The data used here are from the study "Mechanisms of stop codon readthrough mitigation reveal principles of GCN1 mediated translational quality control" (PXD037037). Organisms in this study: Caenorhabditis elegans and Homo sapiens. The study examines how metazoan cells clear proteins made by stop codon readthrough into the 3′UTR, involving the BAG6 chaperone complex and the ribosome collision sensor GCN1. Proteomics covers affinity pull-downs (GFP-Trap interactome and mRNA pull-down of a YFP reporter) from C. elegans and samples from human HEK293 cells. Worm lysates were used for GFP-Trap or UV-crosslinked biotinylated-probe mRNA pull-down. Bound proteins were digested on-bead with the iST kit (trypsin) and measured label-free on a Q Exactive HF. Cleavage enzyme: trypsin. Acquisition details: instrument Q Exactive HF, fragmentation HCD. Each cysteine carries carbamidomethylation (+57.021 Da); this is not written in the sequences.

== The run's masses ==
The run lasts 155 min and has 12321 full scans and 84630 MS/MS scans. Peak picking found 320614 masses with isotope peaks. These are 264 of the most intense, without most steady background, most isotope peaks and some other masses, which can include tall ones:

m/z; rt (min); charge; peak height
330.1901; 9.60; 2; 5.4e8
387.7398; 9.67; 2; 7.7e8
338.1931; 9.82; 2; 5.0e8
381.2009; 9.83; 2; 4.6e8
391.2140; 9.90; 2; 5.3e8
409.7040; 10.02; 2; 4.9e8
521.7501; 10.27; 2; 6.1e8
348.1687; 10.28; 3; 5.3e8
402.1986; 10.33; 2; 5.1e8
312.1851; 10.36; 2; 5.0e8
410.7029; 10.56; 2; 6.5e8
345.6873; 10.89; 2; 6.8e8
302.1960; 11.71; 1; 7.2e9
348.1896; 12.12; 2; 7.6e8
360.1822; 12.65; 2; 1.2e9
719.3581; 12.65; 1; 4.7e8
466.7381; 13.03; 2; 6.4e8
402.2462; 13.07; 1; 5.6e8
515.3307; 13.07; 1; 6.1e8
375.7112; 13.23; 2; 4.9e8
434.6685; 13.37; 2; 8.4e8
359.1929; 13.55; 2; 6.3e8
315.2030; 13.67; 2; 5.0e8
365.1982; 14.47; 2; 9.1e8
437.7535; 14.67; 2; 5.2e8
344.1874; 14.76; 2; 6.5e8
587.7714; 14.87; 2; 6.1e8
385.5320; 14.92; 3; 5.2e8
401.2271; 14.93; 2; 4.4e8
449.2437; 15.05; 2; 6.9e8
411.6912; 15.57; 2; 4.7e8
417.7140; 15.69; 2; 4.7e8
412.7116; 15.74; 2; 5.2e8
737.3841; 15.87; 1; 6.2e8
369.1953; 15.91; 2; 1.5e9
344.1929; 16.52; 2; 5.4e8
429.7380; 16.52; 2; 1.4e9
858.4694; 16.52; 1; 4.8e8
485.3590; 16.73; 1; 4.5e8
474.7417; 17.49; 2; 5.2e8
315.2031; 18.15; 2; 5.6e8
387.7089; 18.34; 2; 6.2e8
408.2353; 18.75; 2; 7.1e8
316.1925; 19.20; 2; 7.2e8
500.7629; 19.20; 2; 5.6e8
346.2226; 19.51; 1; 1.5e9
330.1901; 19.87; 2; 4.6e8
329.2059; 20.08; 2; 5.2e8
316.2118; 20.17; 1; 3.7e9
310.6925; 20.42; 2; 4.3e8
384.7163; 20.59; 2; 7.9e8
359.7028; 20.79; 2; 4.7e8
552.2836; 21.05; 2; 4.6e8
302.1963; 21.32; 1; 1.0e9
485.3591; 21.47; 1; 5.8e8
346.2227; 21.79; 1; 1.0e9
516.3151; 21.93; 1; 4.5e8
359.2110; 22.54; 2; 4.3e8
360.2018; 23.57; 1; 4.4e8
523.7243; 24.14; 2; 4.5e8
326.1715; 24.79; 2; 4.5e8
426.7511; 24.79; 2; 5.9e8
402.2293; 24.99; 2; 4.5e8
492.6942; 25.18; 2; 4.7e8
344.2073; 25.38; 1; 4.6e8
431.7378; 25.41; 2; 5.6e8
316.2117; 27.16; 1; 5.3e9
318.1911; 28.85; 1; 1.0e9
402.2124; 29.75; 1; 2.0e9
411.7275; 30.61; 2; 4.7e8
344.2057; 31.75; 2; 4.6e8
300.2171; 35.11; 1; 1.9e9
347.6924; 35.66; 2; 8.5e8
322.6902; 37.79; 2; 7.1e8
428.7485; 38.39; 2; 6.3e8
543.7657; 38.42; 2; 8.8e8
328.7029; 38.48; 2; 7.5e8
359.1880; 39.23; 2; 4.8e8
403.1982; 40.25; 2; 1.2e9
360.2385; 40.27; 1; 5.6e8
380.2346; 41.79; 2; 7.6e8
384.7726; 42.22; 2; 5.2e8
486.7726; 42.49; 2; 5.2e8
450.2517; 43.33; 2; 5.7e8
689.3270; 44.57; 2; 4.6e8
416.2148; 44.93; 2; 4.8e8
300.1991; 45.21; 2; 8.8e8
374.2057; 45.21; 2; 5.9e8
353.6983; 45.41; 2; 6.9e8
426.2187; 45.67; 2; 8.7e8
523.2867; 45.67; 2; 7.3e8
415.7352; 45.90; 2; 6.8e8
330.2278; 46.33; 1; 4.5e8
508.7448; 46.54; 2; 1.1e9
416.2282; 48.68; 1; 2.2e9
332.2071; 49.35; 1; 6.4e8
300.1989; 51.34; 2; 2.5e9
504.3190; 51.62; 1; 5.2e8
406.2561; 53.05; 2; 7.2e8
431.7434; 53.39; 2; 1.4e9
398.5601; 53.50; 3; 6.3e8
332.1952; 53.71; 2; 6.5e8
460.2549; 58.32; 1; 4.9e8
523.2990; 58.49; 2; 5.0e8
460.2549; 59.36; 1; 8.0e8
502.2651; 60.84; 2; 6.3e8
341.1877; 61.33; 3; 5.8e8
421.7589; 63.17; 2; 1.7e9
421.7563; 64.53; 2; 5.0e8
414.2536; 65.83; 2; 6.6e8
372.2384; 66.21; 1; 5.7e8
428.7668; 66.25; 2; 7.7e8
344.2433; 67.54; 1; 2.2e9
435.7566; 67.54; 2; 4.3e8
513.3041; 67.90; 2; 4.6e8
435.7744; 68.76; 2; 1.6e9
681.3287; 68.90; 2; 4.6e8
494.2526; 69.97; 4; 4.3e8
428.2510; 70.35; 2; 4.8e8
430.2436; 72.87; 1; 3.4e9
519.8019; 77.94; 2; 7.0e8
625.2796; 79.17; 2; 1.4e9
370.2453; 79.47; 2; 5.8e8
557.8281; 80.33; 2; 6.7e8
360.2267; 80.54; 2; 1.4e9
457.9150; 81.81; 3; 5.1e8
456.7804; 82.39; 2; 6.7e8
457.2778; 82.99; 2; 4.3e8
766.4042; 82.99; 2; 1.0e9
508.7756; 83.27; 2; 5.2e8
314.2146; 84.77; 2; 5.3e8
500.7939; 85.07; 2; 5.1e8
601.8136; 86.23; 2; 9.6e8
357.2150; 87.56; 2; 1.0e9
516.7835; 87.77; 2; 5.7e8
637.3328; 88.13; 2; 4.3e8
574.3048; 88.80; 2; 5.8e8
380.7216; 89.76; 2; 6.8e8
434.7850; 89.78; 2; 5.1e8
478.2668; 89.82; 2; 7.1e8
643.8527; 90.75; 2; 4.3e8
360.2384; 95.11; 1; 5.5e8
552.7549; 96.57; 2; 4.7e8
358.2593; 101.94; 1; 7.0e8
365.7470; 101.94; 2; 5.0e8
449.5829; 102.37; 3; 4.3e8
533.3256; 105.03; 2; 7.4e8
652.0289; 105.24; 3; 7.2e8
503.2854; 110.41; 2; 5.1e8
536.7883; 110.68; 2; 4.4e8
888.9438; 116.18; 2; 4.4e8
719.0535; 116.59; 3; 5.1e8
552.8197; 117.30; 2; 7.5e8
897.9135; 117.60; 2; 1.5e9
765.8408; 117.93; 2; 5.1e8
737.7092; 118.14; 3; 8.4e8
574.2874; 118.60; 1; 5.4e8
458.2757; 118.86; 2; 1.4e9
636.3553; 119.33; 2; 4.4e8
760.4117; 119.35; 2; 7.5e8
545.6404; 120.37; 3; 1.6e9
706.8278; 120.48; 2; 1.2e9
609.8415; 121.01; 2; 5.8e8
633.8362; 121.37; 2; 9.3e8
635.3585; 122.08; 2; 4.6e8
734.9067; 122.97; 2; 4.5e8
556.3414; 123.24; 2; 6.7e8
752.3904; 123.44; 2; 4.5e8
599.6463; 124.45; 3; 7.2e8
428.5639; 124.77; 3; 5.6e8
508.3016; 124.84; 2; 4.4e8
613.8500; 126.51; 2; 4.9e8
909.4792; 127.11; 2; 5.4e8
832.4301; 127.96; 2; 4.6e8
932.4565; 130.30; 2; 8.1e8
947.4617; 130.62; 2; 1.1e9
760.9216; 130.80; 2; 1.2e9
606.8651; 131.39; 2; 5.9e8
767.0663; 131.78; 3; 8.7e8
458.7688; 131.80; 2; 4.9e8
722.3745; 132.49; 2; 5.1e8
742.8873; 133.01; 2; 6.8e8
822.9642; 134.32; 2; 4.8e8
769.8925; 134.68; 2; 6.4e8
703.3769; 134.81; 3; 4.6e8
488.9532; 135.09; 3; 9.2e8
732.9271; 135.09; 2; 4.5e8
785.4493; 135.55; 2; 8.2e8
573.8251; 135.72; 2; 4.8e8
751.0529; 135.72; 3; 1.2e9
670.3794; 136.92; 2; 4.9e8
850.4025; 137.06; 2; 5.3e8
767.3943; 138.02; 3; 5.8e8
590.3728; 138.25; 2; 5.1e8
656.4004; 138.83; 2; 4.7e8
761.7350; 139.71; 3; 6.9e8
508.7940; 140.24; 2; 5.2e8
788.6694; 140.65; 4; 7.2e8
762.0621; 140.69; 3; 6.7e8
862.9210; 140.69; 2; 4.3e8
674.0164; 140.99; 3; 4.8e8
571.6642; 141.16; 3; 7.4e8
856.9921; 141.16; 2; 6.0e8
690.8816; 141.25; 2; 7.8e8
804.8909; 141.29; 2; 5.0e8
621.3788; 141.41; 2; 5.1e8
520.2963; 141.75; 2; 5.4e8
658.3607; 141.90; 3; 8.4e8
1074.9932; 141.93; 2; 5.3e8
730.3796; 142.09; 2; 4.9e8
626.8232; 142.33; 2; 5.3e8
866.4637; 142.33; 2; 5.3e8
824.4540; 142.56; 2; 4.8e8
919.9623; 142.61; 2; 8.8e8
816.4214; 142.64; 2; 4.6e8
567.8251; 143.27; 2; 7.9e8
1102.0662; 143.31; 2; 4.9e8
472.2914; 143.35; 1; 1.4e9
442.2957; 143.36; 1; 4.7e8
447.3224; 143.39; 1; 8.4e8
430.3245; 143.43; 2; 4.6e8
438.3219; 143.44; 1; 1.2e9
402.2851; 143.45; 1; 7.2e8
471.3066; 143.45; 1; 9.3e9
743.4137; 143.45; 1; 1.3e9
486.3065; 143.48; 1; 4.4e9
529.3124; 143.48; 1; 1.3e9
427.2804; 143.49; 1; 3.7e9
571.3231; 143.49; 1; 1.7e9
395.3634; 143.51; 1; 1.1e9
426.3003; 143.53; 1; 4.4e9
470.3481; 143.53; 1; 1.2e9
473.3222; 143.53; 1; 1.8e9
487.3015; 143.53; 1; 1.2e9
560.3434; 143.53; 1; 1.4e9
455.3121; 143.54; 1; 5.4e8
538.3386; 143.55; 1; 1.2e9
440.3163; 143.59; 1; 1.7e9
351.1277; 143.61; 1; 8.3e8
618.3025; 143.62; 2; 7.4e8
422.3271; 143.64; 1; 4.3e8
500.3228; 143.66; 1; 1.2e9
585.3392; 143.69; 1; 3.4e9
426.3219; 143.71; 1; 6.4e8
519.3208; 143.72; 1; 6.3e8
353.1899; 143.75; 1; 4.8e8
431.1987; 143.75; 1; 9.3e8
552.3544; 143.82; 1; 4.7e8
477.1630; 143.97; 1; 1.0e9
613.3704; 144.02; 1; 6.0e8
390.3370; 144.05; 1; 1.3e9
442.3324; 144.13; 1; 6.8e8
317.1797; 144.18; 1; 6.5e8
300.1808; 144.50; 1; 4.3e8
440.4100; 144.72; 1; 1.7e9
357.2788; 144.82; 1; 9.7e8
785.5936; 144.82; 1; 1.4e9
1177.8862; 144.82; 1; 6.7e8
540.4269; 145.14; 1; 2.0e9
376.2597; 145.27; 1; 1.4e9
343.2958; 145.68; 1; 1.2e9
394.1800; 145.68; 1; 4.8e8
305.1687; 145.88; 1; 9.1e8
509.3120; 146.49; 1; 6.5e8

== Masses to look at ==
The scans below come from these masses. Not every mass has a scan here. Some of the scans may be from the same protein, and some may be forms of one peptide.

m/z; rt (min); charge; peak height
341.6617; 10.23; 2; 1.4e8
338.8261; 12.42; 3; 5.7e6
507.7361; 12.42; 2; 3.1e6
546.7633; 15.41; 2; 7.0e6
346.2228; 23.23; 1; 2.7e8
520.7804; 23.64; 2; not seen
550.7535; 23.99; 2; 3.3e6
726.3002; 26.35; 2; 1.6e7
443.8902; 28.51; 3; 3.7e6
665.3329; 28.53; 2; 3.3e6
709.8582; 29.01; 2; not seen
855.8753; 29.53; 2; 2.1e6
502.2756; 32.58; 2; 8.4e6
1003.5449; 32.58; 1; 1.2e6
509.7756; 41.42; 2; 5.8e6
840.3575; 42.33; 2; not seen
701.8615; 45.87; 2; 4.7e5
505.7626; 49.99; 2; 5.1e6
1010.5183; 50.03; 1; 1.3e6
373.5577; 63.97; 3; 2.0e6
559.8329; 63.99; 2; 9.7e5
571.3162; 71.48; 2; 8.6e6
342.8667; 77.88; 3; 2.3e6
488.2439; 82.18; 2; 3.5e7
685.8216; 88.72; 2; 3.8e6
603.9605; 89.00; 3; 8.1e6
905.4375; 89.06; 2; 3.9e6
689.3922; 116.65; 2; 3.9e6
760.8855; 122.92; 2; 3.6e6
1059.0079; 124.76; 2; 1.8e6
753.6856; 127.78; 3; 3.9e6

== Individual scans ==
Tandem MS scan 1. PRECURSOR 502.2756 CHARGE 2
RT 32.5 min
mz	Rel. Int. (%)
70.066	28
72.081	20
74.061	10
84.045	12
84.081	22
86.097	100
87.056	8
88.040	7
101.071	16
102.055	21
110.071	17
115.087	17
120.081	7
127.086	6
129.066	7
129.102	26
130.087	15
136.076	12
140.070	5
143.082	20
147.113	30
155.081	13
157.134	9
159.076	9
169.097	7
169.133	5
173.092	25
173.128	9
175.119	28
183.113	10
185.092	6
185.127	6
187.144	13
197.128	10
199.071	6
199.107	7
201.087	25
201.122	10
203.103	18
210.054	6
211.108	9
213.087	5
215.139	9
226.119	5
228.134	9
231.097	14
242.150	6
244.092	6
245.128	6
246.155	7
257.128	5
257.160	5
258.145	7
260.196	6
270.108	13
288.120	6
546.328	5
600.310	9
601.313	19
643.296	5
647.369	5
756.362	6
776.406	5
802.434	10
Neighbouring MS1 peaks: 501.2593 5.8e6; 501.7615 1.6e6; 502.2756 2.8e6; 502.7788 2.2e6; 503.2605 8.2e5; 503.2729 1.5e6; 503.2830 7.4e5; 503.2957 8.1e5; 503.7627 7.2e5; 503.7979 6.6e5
Leading candidate: LNETSAQLK
Confidence: confident
Alternative assignments: none in contention
From: SAP domain-containing ribonucleoprotein (ccar-1, A0A0S4XR43)
Assigned peaks: 74.061 -> imm T, 84.045 -> imm E-H2O, 84.081 -> imm K-NH3, 86.097 -> imm L/I, 87.056 -> imm N, 101.071 -> imm Q, 102.055 -> imm E, 129.102 -> y1-H2O, 130.087 -> y1-NH3, 147.113 -> y1, 211.108 -> b2-NH3, 228.134 -> b2, 260.196 -> y2, 546.328 -> y5, 647.369 -> y6, 776.406 -> y7

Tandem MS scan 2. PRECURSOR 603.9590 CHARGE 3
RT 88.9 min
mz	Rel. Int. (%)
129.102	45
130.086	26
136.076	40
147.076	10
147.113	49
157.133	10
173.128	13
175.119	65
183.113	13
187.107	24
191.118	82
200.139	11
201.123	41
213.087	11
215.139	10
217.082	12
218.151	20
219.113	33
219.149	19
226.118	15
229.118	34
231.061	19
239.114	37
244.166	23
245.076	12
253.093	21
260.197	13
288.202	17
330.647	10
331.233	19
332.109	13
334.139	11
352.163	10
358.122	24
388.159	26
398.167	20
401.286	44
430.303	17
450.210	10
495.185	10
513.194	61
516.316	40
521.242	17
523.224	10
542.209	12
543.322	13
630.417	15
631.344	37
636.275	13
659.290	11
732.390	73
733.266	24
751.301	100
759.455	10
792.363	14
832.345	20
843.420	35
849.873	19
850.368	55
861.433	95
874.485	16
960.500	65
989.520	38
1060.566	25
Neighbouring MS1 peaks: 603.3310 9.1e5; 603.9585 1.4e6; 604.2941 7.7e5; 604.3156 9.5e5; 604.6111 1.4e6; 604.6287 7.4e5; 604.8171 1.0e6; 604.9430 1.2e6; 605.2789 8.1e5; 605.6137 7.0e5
Leading candidate: HTPGGADDVVETDDLIR
Confidence: confident
Alternative assignments: none in contention
From: SAP domain-containing ribonucleoprotein (ccar-1, A0A0S4XR43)
Assigned peaks: 175.119 -> y1, 201.123 -> VE-CO internal, 217.082 -> TD internal, 229.118 -> VE internal, 231.061 -> DD internal, 239.114 -> b2, 288.202 -> y2, 332.109 -> TDD internal, 398.167 -> PGGAD internal, 401.286 -> y3, 450.210 -> b5, 513.194 -> PGGADD internal, 516.316 -> y4, 521.242 -> b6, 631.344 -> y5, 636.275 -> b7, 732.390 -> y6, 751.301 -> b8, 843.420 -> y7-H2O, 850.368 -> b9, 861.433 -> y7, 960.500 -> y8

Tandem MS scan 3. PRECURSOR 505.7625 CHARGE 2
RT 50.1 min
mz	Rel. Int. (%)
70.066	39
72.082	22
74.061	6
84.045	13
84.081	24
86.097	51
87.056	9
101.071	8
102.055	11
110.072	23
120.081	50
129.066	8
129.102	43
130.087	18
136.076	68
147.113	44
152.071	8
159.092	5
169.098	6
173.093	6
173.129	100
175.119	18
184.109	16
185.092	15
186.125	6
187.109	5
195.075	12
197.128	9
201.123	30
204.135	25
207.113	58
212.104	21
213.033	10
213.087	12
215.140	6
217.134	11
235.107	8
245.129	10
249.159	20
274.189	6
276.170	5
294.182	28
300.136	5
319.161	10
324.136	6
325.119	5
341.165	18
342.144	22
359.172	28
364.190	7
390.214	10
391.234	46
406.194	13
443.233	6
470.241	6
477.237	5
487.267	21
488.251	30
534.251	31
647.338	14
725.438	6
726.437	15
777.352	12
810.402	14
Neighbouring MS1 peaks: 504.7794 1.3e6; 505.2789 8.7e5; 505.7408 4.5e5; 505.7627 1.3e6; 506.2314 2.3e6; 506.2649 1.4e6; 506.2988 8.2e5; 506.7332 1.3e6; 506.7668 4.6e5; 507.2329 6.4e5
Leading candidate: SIYLGASDGK
Confidence: confident
Alternative assignments: none in contention
From: Ribosomal L1 domain-containing protein (CELE_F53F4.11, Q20720)
Assigned peaks: 84.081 -> imm K-NH3, 86.097 -> imm L/I, 129.102 -> y1-H2O, 130.087 -> y1-NH3, 136.076 -> imm Y, 147.113 -> y1, 173.129 -> a2, 186.125 -> y2-H2O, 187.109 -> y2-NH3, 201.123 -> b2, 204.135 -> y2, 319.161 -> y3, 364.190 -> b3, 406.194 -> y4, 477.237 -> y5, 534.251 -> y6, 647.338 -> y7, 810.402 -> y8

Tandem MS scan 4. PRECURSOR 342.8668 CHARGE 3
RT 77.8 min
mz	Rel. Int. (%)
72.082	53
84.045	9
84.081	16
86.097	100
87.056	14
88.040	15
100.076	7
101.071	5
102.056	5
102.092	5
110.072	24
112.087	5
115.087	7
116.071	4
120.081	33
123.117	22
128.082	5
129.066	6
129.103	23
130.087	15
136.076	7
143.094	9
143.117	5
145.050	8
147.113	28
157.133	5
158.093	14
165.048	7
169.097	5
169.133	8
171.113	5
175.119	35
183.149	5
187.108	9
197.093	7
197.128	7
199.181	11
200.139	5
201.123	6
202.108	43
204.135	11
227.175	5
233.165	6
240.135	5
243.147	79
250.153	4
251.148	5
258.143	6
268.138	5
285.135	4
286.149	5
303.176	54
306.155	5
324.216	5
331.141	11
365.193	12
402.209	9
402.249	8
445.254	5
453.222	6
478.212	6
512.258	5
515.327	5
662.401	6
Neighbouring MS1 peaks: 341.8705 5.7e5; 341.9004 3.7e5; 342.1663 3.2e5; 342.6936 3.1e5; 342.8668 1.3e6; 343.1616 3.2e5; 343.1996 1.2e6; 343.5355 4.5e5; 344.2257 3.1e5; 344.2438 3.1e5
Leading candidate: NLHFLVGAR
Confidence: confident
Alternative assignments: none in contention
From: SAP domain-containing ribonucleoprotein (ccar-1, A0A0S4XR43)
Assigned peaks: 72.082 -> imm V, 86.097 -> imm L/I, 87.056 -> a1, 101.071 -> GA-CO internal, 110.072 -> imm H, 112.087 -> imm R-NH3, 120.081 -> imm F, 129.066 -> GA internal, 158.093 -> y1-NH3, 175.119 -> y1, 200.139 -> a2, 251.148 -> LH internal, 285.135 -> HF internal, 286.149 -> y3-NH3, 303.176 -> y3, 365.193 -> b3, 402.249 -> y4, 512.258 -> b4, 515.327 -> y5, 662.401 -> y6

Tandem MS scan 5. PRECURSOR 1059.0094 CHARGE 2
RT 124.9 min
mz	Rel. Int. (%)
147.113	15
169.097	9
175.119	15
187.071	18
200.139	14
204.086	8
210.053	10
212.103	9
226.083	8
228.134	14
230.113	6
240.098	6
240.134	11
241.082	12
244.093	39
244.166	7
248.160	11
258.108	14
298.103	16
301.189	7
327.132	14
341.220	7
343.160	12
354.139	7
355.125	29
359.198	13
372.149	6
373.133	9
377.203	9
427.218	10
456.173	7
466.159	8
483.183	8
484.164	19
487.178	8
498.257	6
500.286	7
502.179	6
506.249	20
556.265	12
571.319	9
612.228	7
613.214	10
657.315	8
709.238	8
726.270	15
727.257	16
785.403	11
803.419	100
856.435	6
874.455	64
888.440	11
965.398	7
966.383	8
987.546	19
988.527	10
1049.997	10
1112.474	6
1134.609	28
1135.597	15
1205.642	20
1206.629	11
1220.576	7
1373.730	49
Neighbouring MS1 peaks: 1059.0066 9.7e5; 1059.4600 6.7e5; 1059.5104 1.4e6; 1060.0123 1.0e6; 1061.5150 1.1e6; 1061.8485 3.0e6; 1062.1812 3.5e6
Leading candidate: QEGGEENPAAFIAPSIEETK
Confidence: confident
Alternative assignments: none in contention
From: SAP domain-containing ribonucleoprotein (ccar-1, A0A0S4XR43)
Assigned peaks: 147.113 -> y1, 169.097 -> PA internal, 187.071 -> EG internal, 212.103 -> NP internal, 226.083 -> EN-H2O internal, 230.113 -> a2, 240.098 -> b2-H2O, 240.134 -> PAA internal, 241.082 -> b2-NH3, 244.093 -> EN internal, 248.160 -> y2, 258.108 -> b2, 298.103 -> b3-NH3, 354.139 -> b4-H2O, 355.125 -> b4-NH3, 359.198 -> y3-H2O, 372.149 -> b4, 373.133 -> EEN internal, 377.203 -> y3, 427.218 -> PSIE internal, 483.183 -> b5-H2O, 484.164 -> b5-NH3, 500.286 -> PAAFI internal, 506.249 -> y4, 556.265 -> PSIEE internal, 612.228 -> b6-H2O, 613.214 -> b6-NH3, 726.270 -> b7-H2O, 727.257 -> b7-NH3, 785.403 -> y7-H2O, 803.419 -> y7, 856.435 -> y8-H2O, 874.455 -> y8, 965.398 -> b10-H2O, 966.383 -> b10-NH3, 987.546 -> y9, 1049.997 -> p-H2O++, 1112.474 -> b11-H2O, 1134.609 -> y10, 1205.642 -> y11, 1373.730 -> y13

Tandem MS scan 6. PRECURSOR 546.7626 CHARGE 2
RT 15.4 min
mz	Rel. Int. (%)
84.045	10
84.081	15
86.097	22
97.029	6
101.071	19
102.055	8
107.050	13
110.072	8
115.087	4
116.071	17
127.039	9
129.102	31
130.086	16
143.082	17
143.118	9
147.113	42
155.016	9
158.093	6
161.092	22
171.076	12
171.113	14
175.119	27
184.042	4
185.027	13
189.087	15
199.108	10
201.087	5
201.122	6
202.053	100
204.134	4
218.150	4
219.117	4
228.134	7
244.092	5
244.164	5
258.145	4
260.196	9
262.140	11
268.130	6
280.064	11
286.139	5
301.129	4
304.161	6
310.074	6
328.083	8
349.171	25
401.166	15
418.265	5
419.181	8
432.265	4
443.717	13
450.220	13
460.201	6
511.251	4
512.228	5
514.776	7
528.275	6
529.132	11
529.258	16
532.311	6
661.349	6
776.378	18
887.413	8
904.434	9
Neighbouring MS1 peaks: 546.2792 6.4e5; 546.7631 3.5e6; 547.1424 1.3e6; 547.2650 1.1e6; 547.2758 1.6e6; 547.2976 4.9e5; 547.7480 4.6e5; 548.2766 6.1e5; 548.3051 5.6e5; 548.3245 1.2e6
Leading candidate: STQDENSALK
Confidence: confident
Alternative assignments: none in contention
From: SAP domain-containing ribonucleoprotein (ccar-1, A0A0S4XR43)
Assigned peaks: 84.045 -> imm E-H2O, 84.081 -> imm K-NH3, 86.097 -> imm L/I, 101.071 -> imm Q, 102.055 -> imm E, 129.102 -> y1-H2O, 130.086 -> y1-NH3, 147.113 -> y1, 161.092 -> a2, 171.076 -> b2-H2O, 189.087 -> b2, 258.145 -> y5-NH3++, 260.196 -> y2, 418.265 -> y4, 443.717 -> y8-H2O++, 532.311 -> y5, 661.349 -> y6, 776.378 -> y7, 887.413 -> y8-NH3, 904.434 -> y8

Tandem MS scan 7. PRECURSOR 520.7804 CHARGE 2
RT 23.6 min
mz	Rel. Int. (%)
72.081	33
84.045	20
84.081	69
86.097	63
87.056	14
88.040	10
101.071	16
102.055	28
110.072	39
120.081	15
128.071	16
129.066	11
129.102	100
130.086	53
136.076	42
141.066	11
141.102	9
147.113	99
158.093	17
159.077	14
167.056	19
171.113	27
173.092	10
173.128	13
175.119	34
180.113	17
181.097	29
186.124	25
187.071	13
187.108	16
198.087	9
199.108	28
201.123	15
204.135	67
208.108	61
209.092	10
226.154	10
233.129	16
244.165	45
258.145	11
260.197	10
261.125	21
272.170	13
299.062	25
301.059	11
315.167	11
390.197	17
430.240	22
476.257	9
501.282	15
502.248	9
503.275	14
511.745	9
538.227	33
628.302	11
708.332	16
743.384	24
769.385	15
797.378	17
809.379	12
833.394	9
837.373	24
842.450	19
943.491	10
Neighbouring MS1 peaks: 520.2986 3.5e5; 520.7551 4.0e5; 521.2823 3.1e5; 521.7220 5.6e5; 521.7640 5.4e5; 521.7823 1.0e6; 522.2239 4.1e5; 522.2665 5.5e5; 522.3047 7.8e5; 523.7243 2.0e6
Leading candidate: PTVNQAPTGR
Confidence: confident
Alternative assignments: none in contention
From: RNA polymerase I-specific transcription initiation factor tif-1A (tif-1A, P48322)
Assigned peaks: 72.081 -> imm V, 84.045 -> imm Q-NH3, 87.056 -> imm N, 101.071 -> imm Q, 158.093 -> y1-NH3, 171.113 -> a2, 175.119 -> y1, 181.097 -> b2-H2O, 199.108 -> b2, 315.167 -> y6++, 430.240 -> y4, 501.282 -> y5, 743.384 -> y7, 842.450 -> y8, 943.491 -> y9

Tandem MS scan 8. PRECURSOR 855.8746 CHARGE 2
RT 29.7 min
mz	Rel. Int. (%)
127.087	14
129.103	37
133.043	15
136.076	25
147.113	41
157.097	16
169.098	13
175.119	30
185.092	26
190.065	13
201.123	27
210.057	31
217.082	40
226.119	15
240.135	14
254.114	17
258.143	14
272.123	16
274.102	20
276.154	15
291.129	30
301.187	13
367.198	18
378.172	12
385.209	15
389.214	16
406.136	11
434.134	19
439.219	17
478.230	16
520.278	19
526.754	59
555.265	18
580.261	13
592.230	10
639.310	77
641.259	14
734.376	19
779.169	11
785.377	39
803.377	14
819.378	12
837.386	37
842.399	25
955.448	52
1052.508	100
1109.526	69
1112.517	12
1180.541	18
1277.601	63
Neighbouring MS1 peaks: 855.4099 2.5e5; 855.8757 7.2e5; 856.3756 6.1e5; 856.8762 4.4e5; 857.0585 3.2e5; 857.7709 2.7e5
Leading candidate: SEGCPAGPP[Oxidation]GPP[Oxidation]GEGGQK
Confidence: likely
Alternative assignments: none in contention
From: Cuticle collagen 19 (col-19, P18835), if the peptide is right
Assigned peaks: 129.103 -> y1-H2O, 133.043 -> imm C(cam), 147.113 -> y1, 169.098 -> PA internal, 217.082 -> b2, 226.119 -> PAG internal, 258.143 -> y2-NH3, 274.102 -> b3, 389.214 -> y4, 406.136 -> a4, 434.134 -> b4, 478.230 -> y10++, 526.754 -> y11++, 555.265 -> y12++, 639.310 -> y14++, 785.377 -> y8, 842.399 -> y9, 955.448 -> y10, 1052.508 -> y11, 1109.526 -> y12, 1277.601 -> y14

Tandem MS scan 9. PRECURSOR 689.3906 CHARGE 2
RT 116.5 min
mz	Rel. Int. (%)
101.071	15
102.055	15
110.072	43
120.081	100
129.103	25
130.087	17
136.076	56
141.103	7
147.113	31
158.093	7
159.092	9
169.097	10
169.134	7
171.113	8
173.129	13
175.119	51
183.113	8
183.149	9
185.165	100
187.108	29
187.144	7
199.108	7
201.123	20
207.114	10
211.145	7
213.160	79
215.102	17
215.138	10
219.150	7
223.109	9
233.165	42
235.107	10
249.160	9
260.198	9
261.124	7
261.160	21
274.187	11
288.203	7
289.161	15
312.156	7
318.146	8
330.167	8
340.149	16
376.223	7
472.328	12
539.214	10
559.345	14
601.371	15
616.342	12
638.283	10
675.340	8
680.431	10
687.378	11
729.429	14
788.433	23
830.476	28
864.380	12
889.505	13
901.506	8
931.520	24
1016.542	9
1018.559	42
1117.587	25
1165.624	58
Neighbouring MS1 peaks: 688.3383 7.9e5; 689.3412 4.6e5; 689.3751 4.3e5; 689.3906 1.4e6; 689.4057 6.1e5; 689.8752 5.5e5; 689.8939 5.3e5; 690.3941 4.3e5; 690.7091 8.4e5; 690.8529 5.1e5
Leading candidate: LVFSTTQEALIR
Confidence: confident
Alternative assignments: none in contention
From: Acyl-coenzyme A thioesterase 8 (C37H5.13, Q95Q68)
Assigned peaks: 101.071 -> imm Q, 102.055 -> imm E, 120.081 -> imm F, 158.093 -> y1-NH3, 175.119 -> y1, 185.165 -> a2, 207.114 -> FS-CO internal, 213.160 -> b2, 235.107 -> FS internal, 288.203 -> y2, 472.328 -> y4, 601.371 -> y5, 729.429 -> y6, 830.476 -> y7, 931.520 -> y8, 1018.559 -> y9, 1165.624 -> y10

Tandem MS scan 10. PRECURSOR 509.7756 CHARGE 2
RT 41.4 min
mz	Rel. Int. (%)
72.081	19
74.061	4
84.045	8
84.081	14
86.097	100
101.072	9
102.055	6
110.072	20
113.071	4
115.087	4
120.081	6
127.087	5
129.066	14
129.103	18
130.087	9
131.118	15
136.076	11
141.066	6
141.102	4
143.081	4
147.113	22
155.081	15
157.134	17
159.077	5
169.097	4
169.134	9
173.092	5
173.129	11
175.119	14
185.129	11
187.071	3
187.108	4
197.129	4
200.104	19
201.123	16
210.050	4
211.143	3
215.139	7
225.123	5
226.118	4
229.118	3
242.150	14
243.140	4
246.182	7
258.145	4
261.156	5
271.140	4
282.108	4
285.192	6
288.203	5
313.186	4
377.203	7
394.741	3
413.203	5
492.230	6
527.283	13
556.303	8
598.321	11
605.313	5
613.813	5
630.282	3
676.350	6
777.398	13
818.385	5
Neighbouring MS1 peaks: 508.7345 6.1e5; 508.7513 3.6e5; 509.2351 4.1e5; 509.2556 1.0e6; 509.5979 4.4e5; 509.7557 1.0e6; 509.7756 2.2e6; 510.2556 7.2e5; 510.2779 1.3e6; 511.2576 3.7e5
Leading candidate: LQTALDTEK
Confidence: confident
Alternative assignments: none in contention
From: SAP domain-containing ribonucleoprotein (ccar-1, A0A0S4XR43)
Assigned peaks: 74.061 -> imm T, 84.045 -> imm E-H2O, 84.081 -> imm K-NH3, 86.097 -> imm L/I, 101.072 -> imm Q, 102.055 -> imm E, 129.103 -> y1-H2O, 130.087 -> y1-NH3, 147.113 -> y1, 225.123 -> b2-NH3, 242.150 -> b2, 258.145 -> y2-H2O, 377.203 -> y3, 492.230 -> y4, 605.313 -> y5, 676.350 -> y6, 777.398 -> y7

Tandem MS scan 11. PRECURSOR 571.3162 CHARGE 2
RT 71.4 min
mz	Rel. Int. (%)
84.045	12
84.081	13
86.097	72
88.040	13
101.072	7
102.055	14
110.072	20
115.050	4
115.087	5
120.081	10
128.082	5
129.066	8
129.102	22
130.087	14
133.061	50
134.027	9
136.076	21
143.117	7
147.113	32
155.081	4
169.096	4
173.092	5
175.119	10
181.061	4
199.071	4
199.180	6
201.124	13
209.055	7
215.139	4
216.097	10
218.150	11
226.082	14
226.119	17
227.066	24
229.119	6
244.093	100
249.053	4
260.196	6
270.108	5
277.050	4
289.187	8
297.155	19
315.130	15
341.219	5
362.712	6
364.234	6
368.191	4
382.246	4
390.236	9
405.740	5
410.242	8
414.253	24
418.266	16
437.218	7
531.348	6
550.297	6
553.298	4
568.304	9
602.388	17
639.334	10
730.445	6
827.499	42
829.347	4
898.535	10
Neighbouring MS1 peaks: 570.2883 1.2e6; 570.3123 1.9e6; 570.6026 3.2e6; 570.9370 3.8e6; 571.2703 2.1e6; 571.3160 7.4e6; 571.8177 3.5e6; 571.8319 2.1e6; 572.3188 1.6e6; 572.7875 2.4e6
Leading candidate: DQAPQAISALK
Confidence: confident
Alternative assignments: none in contention
From: Ribosomal L1 domain-containing protein (CELE_F53F4.11, Q20720)
Assigned peaks: 84.045 -> imm Q-NH3, 84.081 -> imm K-NH3, 86.097 -> imm L/I, 88.040 -> a1, 101.072 -> imm Q, 129.102 -> y1-H2O, 130.087 -> y1-NH3, 147.113 -> y1, 169.096 -> AP internal, 201.124 -> IS internal, 216.097 -> a2, 226.082 -> b2-H2O, 226.119 -> PQ internal, 227.066 -> b2-NH3, 244.093 -> b2, 260.196 -> y2, 297.155 -> QAP internal, 315.130 -> b3, 368.191 -> APQA internal, 405.740 -> y8-NH3++, 410.242 -> PQAI internal, 414.253 -> y8++, 418.266 -> y4, 531.348 -> y5, 602.388 -> y6, 730.445 -> y7, 827.499 -> y8, 898.535 -> y9

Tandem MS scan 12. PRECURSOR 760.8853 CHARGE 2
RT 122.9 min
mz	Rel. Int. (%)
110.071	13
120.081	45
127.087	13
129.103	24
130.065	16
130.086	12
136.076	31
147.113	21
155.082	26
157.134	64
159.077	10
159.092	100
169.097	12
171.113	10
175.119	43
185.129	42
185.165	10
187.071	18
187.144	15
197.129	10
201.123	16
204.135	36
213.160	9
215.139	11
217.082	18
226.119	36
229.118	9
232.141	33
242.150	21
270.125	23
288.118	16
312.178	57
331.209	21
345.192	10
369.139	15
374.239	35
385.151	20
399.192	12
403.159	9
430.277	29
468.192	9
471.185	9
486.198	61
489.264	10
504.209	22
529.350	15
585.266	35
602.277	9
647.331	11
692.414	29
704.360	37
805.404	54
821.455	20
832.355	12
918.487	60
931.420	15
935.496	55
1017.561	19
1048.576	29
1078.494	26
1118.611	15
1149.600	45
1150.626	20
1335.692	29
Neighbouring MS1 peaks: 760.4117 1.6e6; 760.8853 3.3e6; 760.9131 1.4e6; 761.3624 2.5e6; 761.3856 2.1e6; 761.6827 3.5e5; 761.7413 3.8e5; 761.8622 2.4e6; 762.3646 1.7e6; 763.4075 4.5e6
Leading candidate: DTWTVITGGTDGIGK
Confidence: confident
Alternative assignments: none in contention
From: Uncharacterized oxidoreductase dhs-27 (dhs-27, Q11177)
Assigned peaks: 129.103 -> y1-H2O, 130.086 -> y1-NH3, 147.113 -> y1, 159.092 -> imm W, 204.135 -> y2, 217.082 -> b2, 374.239 -> y4, 385.151 -> b3-H2O, 403.159 -> b3, 486.198 -> b4-H2O, 489.264 -> y5, 504.209 -> b4, 585.266 -> b5-H2O, 647.331 -> y7, 704.360 -> y8, 805.404 -> y9, 918.487 -> y10, 1017.561 -> y11, 1118.611 -> y12
Likely also present: ALGETLNEYVVVGR (2+, m/z 760.41): 175.119 -> y1, 185.129 -> b2, 232.141 -> y2, 242.150 -> b3, 331.209 -> y3, 430.277 -> y4, 692.414 -> y6, 821.455 -> y7, 935.496 -> y8, 1048.576 -> y9, 1335.692 -> y12

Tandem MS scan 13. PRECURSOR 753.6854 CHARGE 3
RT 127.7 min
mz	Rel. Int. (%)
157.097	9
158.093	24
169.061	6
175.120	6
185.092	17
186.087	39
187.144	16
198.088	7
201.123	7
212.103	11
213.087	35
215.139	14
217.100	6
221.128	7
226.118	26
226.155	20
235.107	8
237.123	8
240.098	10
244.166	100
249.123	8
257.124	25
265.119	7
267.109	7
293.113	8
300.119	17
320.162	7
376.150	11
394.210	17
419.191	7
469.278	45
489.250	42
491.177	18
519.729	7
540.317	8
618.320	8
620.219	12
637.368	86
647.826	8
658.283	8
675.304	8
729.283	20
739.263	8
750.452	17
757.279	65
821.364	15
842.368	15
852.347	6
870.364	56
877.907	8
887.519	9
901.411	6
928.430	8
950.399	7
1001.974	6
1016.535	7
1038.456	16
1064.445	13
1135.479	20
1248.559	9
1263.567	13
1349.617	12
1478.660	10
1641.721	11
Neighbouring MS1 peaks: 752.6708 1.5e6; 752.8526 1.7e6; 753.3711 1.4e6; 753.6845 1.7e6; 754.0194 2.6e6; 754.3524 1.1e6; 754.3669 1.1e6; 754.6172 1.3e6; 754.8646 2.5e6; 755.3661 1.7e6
Leading candidate: NAAFTIYETLANCGDRDAEK
Confidence: confident
Alternative assignments: none in contention
From: SAP domain-containing ribonucleoprotein (ccar-1, A0A0S4XR43)
Assigned peaks: 158.093 -> a2, 169.061 -> b2-NH3, 186.087 -> b2, 240.098 -> b3-NH3, 257.124 -> b3, 320.162 -> AFT internal, 618.320 -> b6, 675.304 -> y12++, 821.364 -> y14++, 877.907 -> y15++, 928.430 -> y16++, 950.399 -> y8, 1001.974 -> y17++, 1064.445 -> y9, 1135.479 -> y10, 1248.559 -> y11, 1349.617 -> y12, 1478.660 -> y13, 1641.721 -> b15

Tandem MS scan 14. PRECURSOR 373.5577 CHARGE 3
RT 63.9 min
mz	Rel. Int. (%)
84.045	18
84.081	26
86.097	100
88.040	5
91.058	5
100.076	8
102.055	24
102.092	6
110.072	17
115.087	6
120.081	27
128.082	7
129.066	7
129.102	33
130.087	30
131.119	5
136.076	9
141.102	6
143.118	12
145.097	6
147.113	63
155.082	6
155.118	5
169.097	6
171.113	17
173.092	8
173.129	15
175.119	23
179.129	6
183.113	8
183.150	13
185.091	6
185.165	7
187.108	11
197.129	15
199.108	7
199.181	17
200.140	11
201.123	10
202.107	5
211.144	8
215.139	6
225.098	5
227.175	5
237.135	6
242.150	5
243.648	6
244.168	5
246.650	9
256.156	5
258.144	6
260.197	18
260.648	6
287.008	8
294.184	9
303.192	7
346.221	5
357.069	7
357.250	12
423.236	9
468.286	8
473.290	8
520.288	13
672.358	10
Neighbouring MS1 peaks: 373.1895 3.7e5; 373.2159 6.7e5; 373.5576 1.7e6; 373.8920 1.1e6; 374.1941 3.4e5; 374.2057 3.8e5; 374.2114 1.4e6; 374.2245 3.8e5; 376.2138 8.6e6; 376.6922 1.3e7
Leading candidate: VVHSPLEPLK
Confidence: confident
Alternative assignments: none in contention
From: RNA polymerase I-specific transcription initiation factor tif-1A (tif-1A, P48322)
Assigned peaks: 84.045 -> imm E-H2O, 84.081 -> imm K-NH3, 86.097 -> imm L/I, 102.055 -> imm E, 110.072 -> imm H, 129.102 -> y1-H2O, 130.087 -> y1-NH3, 147.113 -> y1, 179.129 -> y3++, 243.648 -> y4++, 260.197 -> y2, 260.648 -> b5++, 357.250 -> y3, 423.236 -> b4, 468.286 -> y4-H2O, 520.288 -> b5

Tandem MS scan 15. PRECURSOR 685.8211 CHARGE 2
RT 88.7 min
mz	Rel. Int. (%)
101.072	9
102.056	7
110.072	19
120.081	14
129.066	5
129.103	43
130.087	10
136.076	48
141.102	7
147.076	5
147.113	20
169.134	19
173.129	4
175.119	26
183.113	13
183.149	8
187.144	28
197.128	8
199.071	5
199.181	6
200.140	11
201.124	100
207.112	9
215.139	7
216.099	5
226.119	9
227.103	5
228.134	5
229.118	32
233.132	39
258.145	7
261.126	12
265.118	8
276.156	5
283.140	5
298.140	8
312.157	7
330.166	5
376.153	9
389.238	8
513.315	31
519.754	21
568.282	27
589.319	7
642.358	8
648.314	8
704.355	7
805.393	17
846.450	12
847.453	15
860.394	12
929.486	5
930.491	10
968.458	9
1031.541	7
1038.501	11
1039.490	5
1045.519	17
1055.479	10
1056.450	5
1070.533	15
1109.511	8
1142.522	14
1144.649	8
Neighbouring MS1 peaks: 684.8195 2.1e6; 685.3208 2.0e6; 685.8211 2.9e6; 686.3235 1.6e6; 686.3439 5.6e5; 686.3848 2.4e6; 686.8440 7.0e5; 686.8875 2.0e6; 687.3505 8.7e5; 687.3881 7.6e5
Leading candidate: DLSSYTDAELEK
Confidence: confident
Alternative assignments: none in contention
From: Boca/MESD chaperone for YWTD beta-propeller-EGF (bmy-1, Q8IG33)
Assigned peaks: 102.056 -> imm E, 129.103 -> y1-H2O, 130.087 -> y1-NH3, 136.076 -> imm Y, 147.113 -> y1, 201.124 -> a2, 229.118 -> b2, 258.145 -> y2-H2O, 276.156 -> y2, 298.140 -> b3-H2O, 389.238 -> y3, 589.319 -> y5, 805.393 -> y7, 968.458 -> y8, 1142.522 -> y10

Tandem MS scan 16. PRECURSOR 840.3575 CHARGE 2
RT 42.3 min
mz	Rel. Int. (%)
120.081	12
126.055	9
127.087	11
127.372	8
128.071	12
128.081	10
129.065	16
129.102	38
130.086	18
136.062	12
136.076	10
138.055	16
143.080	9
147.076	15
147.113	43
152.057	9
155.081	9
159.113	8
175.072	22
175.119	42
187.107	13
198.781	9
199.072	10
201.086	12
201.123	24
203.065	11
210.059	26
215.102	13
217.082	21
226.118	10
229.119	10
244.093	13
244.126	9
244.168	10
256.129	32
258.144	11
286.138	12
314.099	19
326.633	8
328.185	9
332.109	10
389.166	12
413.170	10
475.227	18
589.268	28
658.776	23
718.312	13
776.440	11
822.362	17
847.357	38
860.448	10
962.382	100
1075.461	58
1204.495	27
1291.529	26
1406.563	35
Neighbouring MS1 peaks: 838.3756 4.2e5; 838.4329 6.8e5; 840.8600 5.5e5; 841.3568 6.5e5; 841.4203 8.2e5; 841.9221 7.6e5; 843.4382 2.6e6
Leading candidate: SSVDSEIDEENGNER
Confidence: confident
Alternative assignments: none in contention
From: RNA polymerase I-specific transcription initiation factor tif-1A (tif-1A, P48322)
Assigned peaks: 147.076 -> a2, 159.113 -> SV-CO internal, 175.072 -> b2, 175.119 -> y1, 187.107 -> SV internal, 199.072 -> SE-H2O internal, 201.123 -> ID-CO internal, 203.065 -> DS internal, 215.102 -> VD internal, 217.082 -> SE internal, 229.119 -> ID internal, 244.093 -> EN internal, 256.129 -> b3-H2O, 314.099 -> DSE-H2O internal, 332.109 -> DSE internal, 389.166 -> b4, 475.227 -> y4, 589.268 -> y5, 718.312 -> b7, 847.357 -> y7, 962.382 -> b9, 1075.461 -> y9, 1204.495 -> y10, 1291.529 -> y11, 1406.563 -> y12

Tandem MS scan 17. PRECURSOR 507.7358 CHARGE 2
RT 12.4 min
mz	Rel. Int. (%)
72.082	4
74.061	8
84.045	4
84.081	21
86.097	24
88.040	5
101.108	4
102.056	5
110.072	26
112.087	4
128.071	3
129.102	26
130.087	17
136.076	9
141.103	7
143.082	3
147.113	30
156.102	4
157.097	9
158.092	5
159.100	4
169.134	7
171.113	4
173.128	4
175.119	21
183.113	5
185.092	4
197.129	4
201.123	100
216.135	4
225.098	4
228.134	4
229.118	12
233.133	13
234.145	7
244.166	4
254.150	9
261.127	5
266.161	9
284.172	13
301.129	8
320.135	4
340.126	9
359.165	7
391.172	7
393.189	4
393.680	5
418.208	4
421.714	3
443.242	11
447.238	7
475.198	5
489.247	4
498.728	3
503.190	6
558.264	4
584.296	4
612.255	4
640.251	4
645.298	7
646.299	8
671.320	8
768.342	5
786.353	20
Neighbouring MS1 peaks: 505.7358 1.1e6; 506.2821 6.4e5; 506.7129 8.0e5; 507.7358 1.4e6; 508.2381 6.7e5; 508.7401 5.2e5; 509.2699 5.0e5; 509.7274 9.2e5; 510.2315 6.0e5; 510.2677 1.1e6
Leading candidate: DIDSHYHK
Confidence: confident
Alternative assignments: none in contention
From: SAP domain-containing ribonucleoprotein (ccar-1, A0A0S4XR43)
Assigned peaks: 84.081 -> imm K-NH3, 86.097 -> imm L/I, 88.040 -> a1, 101.108 -> imm K, 110.072 -> imm H, 129.102 -> y1-H2O, 130.087 -> y1-NH3, 136.076 -> imm Y, 147.113 -> y1, 201.123 -> a2, 225.098 -> SH internal, 229.118 -> b2, 266.161 -> y2-H2O, 284.172 -> y2, 301.129 -> HY internal, 340.126 -> DSH internal, 393.680 -> y6++, 447.238 -> y3, 498.728 -> p-H2O++, 503.190 -> DSHY internal, 584.296 -> y4, 671.320 -> y5, 768.342 -> y6-H2O, 786.353 -> y6

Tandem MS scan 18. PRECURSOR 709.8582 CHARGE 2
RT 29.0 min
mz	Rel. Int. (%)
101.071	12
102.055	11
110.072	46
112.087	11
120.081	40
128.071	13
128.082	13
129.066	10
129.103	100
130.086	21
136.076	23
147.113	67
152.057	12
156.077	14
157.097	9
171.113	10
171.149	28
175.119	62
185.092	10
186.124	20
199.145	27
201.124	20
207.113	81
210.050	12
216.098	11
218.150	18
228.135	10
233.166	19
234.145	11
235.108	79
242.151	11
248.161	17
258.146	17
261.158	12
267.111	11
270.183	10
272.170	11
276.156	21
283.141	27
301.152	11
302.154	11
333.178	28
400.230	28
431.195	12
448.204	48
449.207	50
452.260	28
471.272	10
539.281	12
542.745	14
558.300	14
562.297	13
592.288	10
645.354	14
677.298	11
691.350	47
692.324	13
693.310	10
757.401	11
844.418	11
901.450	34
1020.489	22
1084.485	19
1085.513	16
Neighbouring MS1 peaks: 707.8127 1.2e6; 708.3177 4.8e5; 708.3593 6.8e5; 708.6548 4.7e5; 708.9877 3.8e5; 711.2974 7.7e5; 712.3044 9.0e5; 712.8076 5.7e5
Leading candidate: VVATM[Oxidation]GSAQSAPGAR
Confidence: confident
Alternative assignments: none in contention
From: BZIP domain-containing protein (nosr-1, Q8I4E8)
Assigned peaks: 101.071 -> imm Q, 112.087 -> imm R-NH3, 171.149 -> a2, 175.119 -> y1, 199.145 -> b2, 270.183 -> b3, 400.230 -> y4, 471.272 -> y5, 558.300 -> y6, 757.401 -> y8, 844.418 -> y9, 901.450 -> y10

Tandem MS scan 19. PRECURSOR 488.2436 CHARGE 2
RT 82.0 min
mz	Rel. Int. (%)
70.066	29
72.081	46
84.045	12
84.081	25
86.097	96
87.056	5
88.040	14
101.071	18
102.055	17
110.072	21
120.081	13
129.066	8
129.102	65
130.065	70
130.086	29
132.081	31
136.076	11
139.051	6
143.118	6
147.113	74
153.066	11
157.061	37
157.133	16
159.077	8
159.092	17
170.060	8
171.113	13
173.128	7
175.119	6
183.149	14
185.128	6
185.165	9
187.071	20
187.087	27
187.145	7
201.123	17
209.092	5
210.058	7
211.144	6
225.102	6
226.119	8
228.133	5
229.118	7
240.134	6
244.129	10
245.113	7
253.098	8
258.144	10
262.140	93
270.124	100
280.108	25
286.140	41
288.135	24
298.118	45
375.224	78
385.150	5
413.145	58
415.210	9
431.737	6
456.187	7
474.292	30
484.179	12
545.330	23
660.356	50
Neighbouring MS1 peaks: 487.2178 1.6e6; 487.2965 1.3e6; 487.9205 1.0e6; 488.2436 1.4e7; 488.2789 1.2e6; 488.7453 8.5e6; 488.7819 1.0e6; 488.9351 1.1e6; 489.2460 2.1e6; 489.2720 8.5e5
Leading candidate: no peptide assigned

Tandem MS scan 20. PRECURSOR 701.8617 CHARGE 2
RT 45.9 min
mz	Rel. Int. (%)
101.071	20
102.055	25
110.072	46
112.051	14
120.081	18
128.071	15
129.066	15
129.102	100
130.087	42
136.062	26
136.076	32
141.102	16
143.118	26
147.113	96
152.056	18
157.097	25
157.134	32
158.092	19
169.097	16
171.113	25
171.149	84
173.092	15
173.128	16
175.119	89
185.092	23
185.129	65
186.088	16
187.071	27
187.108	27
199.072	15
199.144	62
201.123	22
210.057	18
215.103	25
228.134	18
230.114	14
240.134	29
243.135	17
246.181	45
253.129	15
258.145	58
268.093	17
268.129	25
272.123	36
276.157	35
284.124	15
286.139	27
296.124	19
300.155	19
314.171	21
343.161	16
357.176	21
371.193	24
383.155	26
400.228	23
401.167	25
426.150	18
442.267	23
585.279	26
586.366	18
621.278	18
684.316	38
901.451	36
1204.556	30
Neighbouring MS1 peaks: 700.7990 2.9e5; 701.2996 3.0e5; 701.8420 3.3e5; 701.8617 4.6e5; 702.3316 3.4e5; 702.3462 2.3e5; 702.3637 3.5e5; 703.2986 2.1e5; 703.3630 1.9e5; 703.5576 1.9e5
Compared with scan 18, the neutral mass is about 15.99 Da lighter. Shared peaks include scan 18's b2, y1, y4 and y10.
Leading candidate: VVATMGSAQSAPGAR
Confidence: probable
Alternative assignments: none in contention
From: BZIP domain-containing protein (nosr-1, Q8I4E8)
Assigned peaks: 101.071 -> imm Q, 158.092 -> y1-NH3, 171.149 -> a2, 175.119 -> y1, 199.144 -> b2, 400.228 -> y4, 901.451 -> y10, 1204.556 -> y13

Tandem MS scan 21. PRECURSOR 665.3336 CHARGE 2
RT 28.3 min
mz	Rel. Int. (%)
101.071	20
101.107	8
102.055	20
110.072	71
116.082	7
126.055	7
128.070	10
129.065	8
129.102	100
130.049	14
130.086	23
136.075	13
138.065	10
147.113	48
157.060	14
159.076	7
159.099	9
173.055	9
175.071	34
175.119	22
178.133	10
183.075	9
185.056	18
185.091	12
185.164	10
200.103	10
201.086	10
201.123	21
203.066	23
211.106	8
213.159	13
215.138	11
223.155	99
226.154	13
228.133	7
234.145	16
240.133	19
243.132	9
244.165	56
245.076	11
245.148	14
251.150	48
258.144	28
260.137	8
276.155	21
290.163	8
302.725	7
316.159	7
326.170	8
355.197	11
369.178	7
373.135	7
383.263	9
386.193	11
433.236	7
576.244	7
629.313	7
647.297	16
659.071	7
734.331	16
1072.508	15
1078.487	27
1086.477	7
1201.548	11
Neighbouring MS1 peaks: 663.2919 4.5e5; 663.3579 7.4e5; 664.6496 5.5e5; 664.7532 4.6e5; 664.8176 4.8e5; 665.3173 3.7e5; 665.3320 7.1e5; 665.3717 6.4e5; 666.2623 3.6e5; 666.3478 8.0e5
Leading candidate: KEEELQAEEPK
Confidence: confident
Alternative assignments: none in contention
From: SAP domain-containing ribonucleoprotein (ccar-1, A0A0S4XR43)
Assigned peaks: 101.071 -> imm Q, 101.107 -> a1, 102.055 -> imm E, 129.102 -> y1-H2O, 130.086 -> y1-NH3, 147.113 -> y1, 226.154 -> y2-H2O, 240.133 -> b2-H2O, 244.165 -> y2, 258.144 -> b2, 355.197 -> y3-H2O, 369.178 -> b3-H2O, 629.313 -> b5, 1072.508 -> y9, 1201.548 -> y10

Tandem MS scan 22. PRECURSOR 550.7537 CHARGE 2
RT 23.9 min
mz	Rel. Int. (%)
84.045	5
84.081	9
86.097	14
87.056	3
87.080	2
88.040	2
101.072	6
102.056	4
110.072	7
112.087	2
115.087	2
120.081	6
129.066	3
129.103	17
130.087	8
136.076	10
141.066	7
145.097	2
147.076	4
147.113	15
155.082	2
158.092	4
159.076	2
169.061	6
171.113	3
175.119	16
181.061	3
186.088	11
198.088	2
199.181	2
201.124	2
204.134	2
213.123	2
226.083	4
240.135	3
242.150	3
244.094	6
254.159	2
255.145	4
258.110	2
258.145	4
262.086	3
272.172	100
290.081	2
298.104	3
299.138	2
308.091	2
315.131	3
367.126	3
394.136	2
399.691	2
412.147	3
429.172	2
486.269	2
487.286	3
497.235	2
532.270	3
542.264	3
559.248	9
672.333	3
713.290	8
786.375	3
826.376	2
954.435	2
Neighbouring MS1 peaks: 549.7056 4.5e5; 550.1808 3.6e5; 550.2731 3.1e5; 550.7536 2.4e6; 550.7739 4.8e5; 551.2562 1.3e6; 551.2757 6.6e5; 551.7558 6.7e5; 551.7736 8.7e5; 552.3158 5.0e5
Leading candidate: ANENIGDDPR
Confidence: confident
Alternative assignments: none in contention
From: Acyl-coenzyme A thioesterase 8 (C37H5.13, Q95Q68)
Assigned peaks: 84.045 -> imm E-H2O, 86.097 -> imm L/I, 87.056 -> imm N, 88.040 -> imm D, 102.056 -> imm E, 112.087 -> imm R-NH3, 158.092 -> a2, 169.061 -> b2-NH3, 171.113 -> IG internal, 175.119 -> y1, 186.088 -> b2, 226.083 -> NE-H2O internal, 244.094 -> NE internal, 255.145 -> y2-NH3, 272.172 -> y2, 298.104 -> b3-NH3, 315.131 -> b3, 412.147 -> b4-NH3, 429.172 -> b4, 542.264 -> b5, 559.248 -> y5, 672.333 -> y6, 786.375 -> y7

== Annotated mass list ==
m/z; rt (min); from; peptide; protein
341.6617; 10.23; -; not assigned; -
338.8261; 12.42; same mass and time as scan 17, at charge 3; DIDSHYHK; ccar-1
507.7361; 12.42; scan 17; DIDSHYHK; ccar-1
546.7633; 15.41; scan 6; STQDENSALK; ccar-1
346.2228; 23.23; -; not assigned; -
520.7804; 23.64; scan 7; PTVNQAPTGR; tif-1A
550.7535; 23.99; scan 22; ANENIGDDPR; C37H5.13
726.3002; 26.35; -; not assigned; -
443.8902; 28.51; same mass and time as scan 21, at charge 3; KEEELQAEEPK; ccar-1
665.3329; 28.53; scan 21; KEEELQAEEPK; ccar-1
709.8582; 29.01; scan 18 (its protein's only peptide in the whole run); VVATM[Oxidation]GSAQSAPGAR; nosr-1 (rests on one peptide)
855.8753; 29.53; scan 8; SEGCPAGPP[Oxidation]GPP[Oxidation]GEGGQK (uncertain); col-19, if the peptide is right
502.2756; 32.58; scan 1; LNETSAQLK; ccar-1
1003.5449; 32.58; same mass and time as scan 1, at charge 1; LNETSAQLK; ccar-1
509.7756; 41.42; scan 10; LQTALDTEK; ccar-1
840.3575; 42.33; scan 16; SSVDSEIDEENGNER; tif-1A
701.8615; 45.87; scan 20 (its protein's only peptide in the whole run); VVATMGSAQSAPGAR; nosr-1 (rests on one peptide)
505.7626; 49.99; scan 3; SIYLGASDGK; Ribosomal L1 domain-containing protein (Q20720)
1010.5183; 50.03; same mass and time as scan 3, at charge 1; SIYLGASDGK; Ribosomal L1 domain-containing protein (Q20720)
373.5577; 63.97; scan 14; VVHSPLEPLK; tif-1A
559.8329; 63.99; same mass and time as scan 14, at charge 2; VVHSPLEPLK; tif-1A
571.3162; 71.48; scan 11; DQAPQAISALK; Ribosomal L1 domain-containing protein (Q20720)
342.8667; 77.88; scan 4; NLHFLVGAR; ccar-1
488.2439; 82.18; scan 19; not assigned; -
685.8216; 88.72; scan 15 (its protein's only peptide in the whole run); DLSSYTDAELEK; bmy-1 (rests on one peptide)
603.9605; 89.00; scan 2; HTPGGADDVVETDDLIR; ccar-1
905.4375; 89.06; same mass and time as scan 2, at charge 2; HTPGGADDVVETDDLIR; ccar-1
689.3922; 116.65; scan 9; LVFSTTQEALIR; C37H5.13
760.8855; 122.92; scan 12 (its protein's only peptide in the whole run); DTWTVITGGTDGIGK; dhs-27 (rests on one peptide)
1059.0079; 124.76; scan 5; QEGGEENPAAFIAPSIEETK; ccar-1
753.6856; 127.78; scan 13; NAAFTIYETLANCGDRDAEK; ccar-1

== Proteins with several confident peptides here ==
- Scans 1, 2, 4, 5, 6, 10, 13, 17 and 21: 9 peptides of SAP domain-containing ribonucleoprotein (ccar-1, A0A0S4XR43). These scans cover residues 444-452, 597-607, 683-691, 714-733, 832-851, 987-1003, 1088-1095 and 1100-1118 of its 1215 residues.
- Scans 3 and 11: 2 peptides of Ribosomal L1 domain-containing protein (CELE_F53F4.11, Q20720). These scans cover residues 174-184 and 401-410 of its 543 residues.
- Scans 7, 14 and 16: 3 peptides of RNA polymerase I-specific transcription initiation factor tif-1A (tif-1A, P48322). These scans cover residues 32-41, 314-328 and 505-514 of its 654 residues.
- Scans 9 and 22: 2 peptides of Acyl-coenzyme A thioesterase 8 (C37H5.13, Q95Q68). These scans cover residues 303-312 and 391-402 of its 414 residues.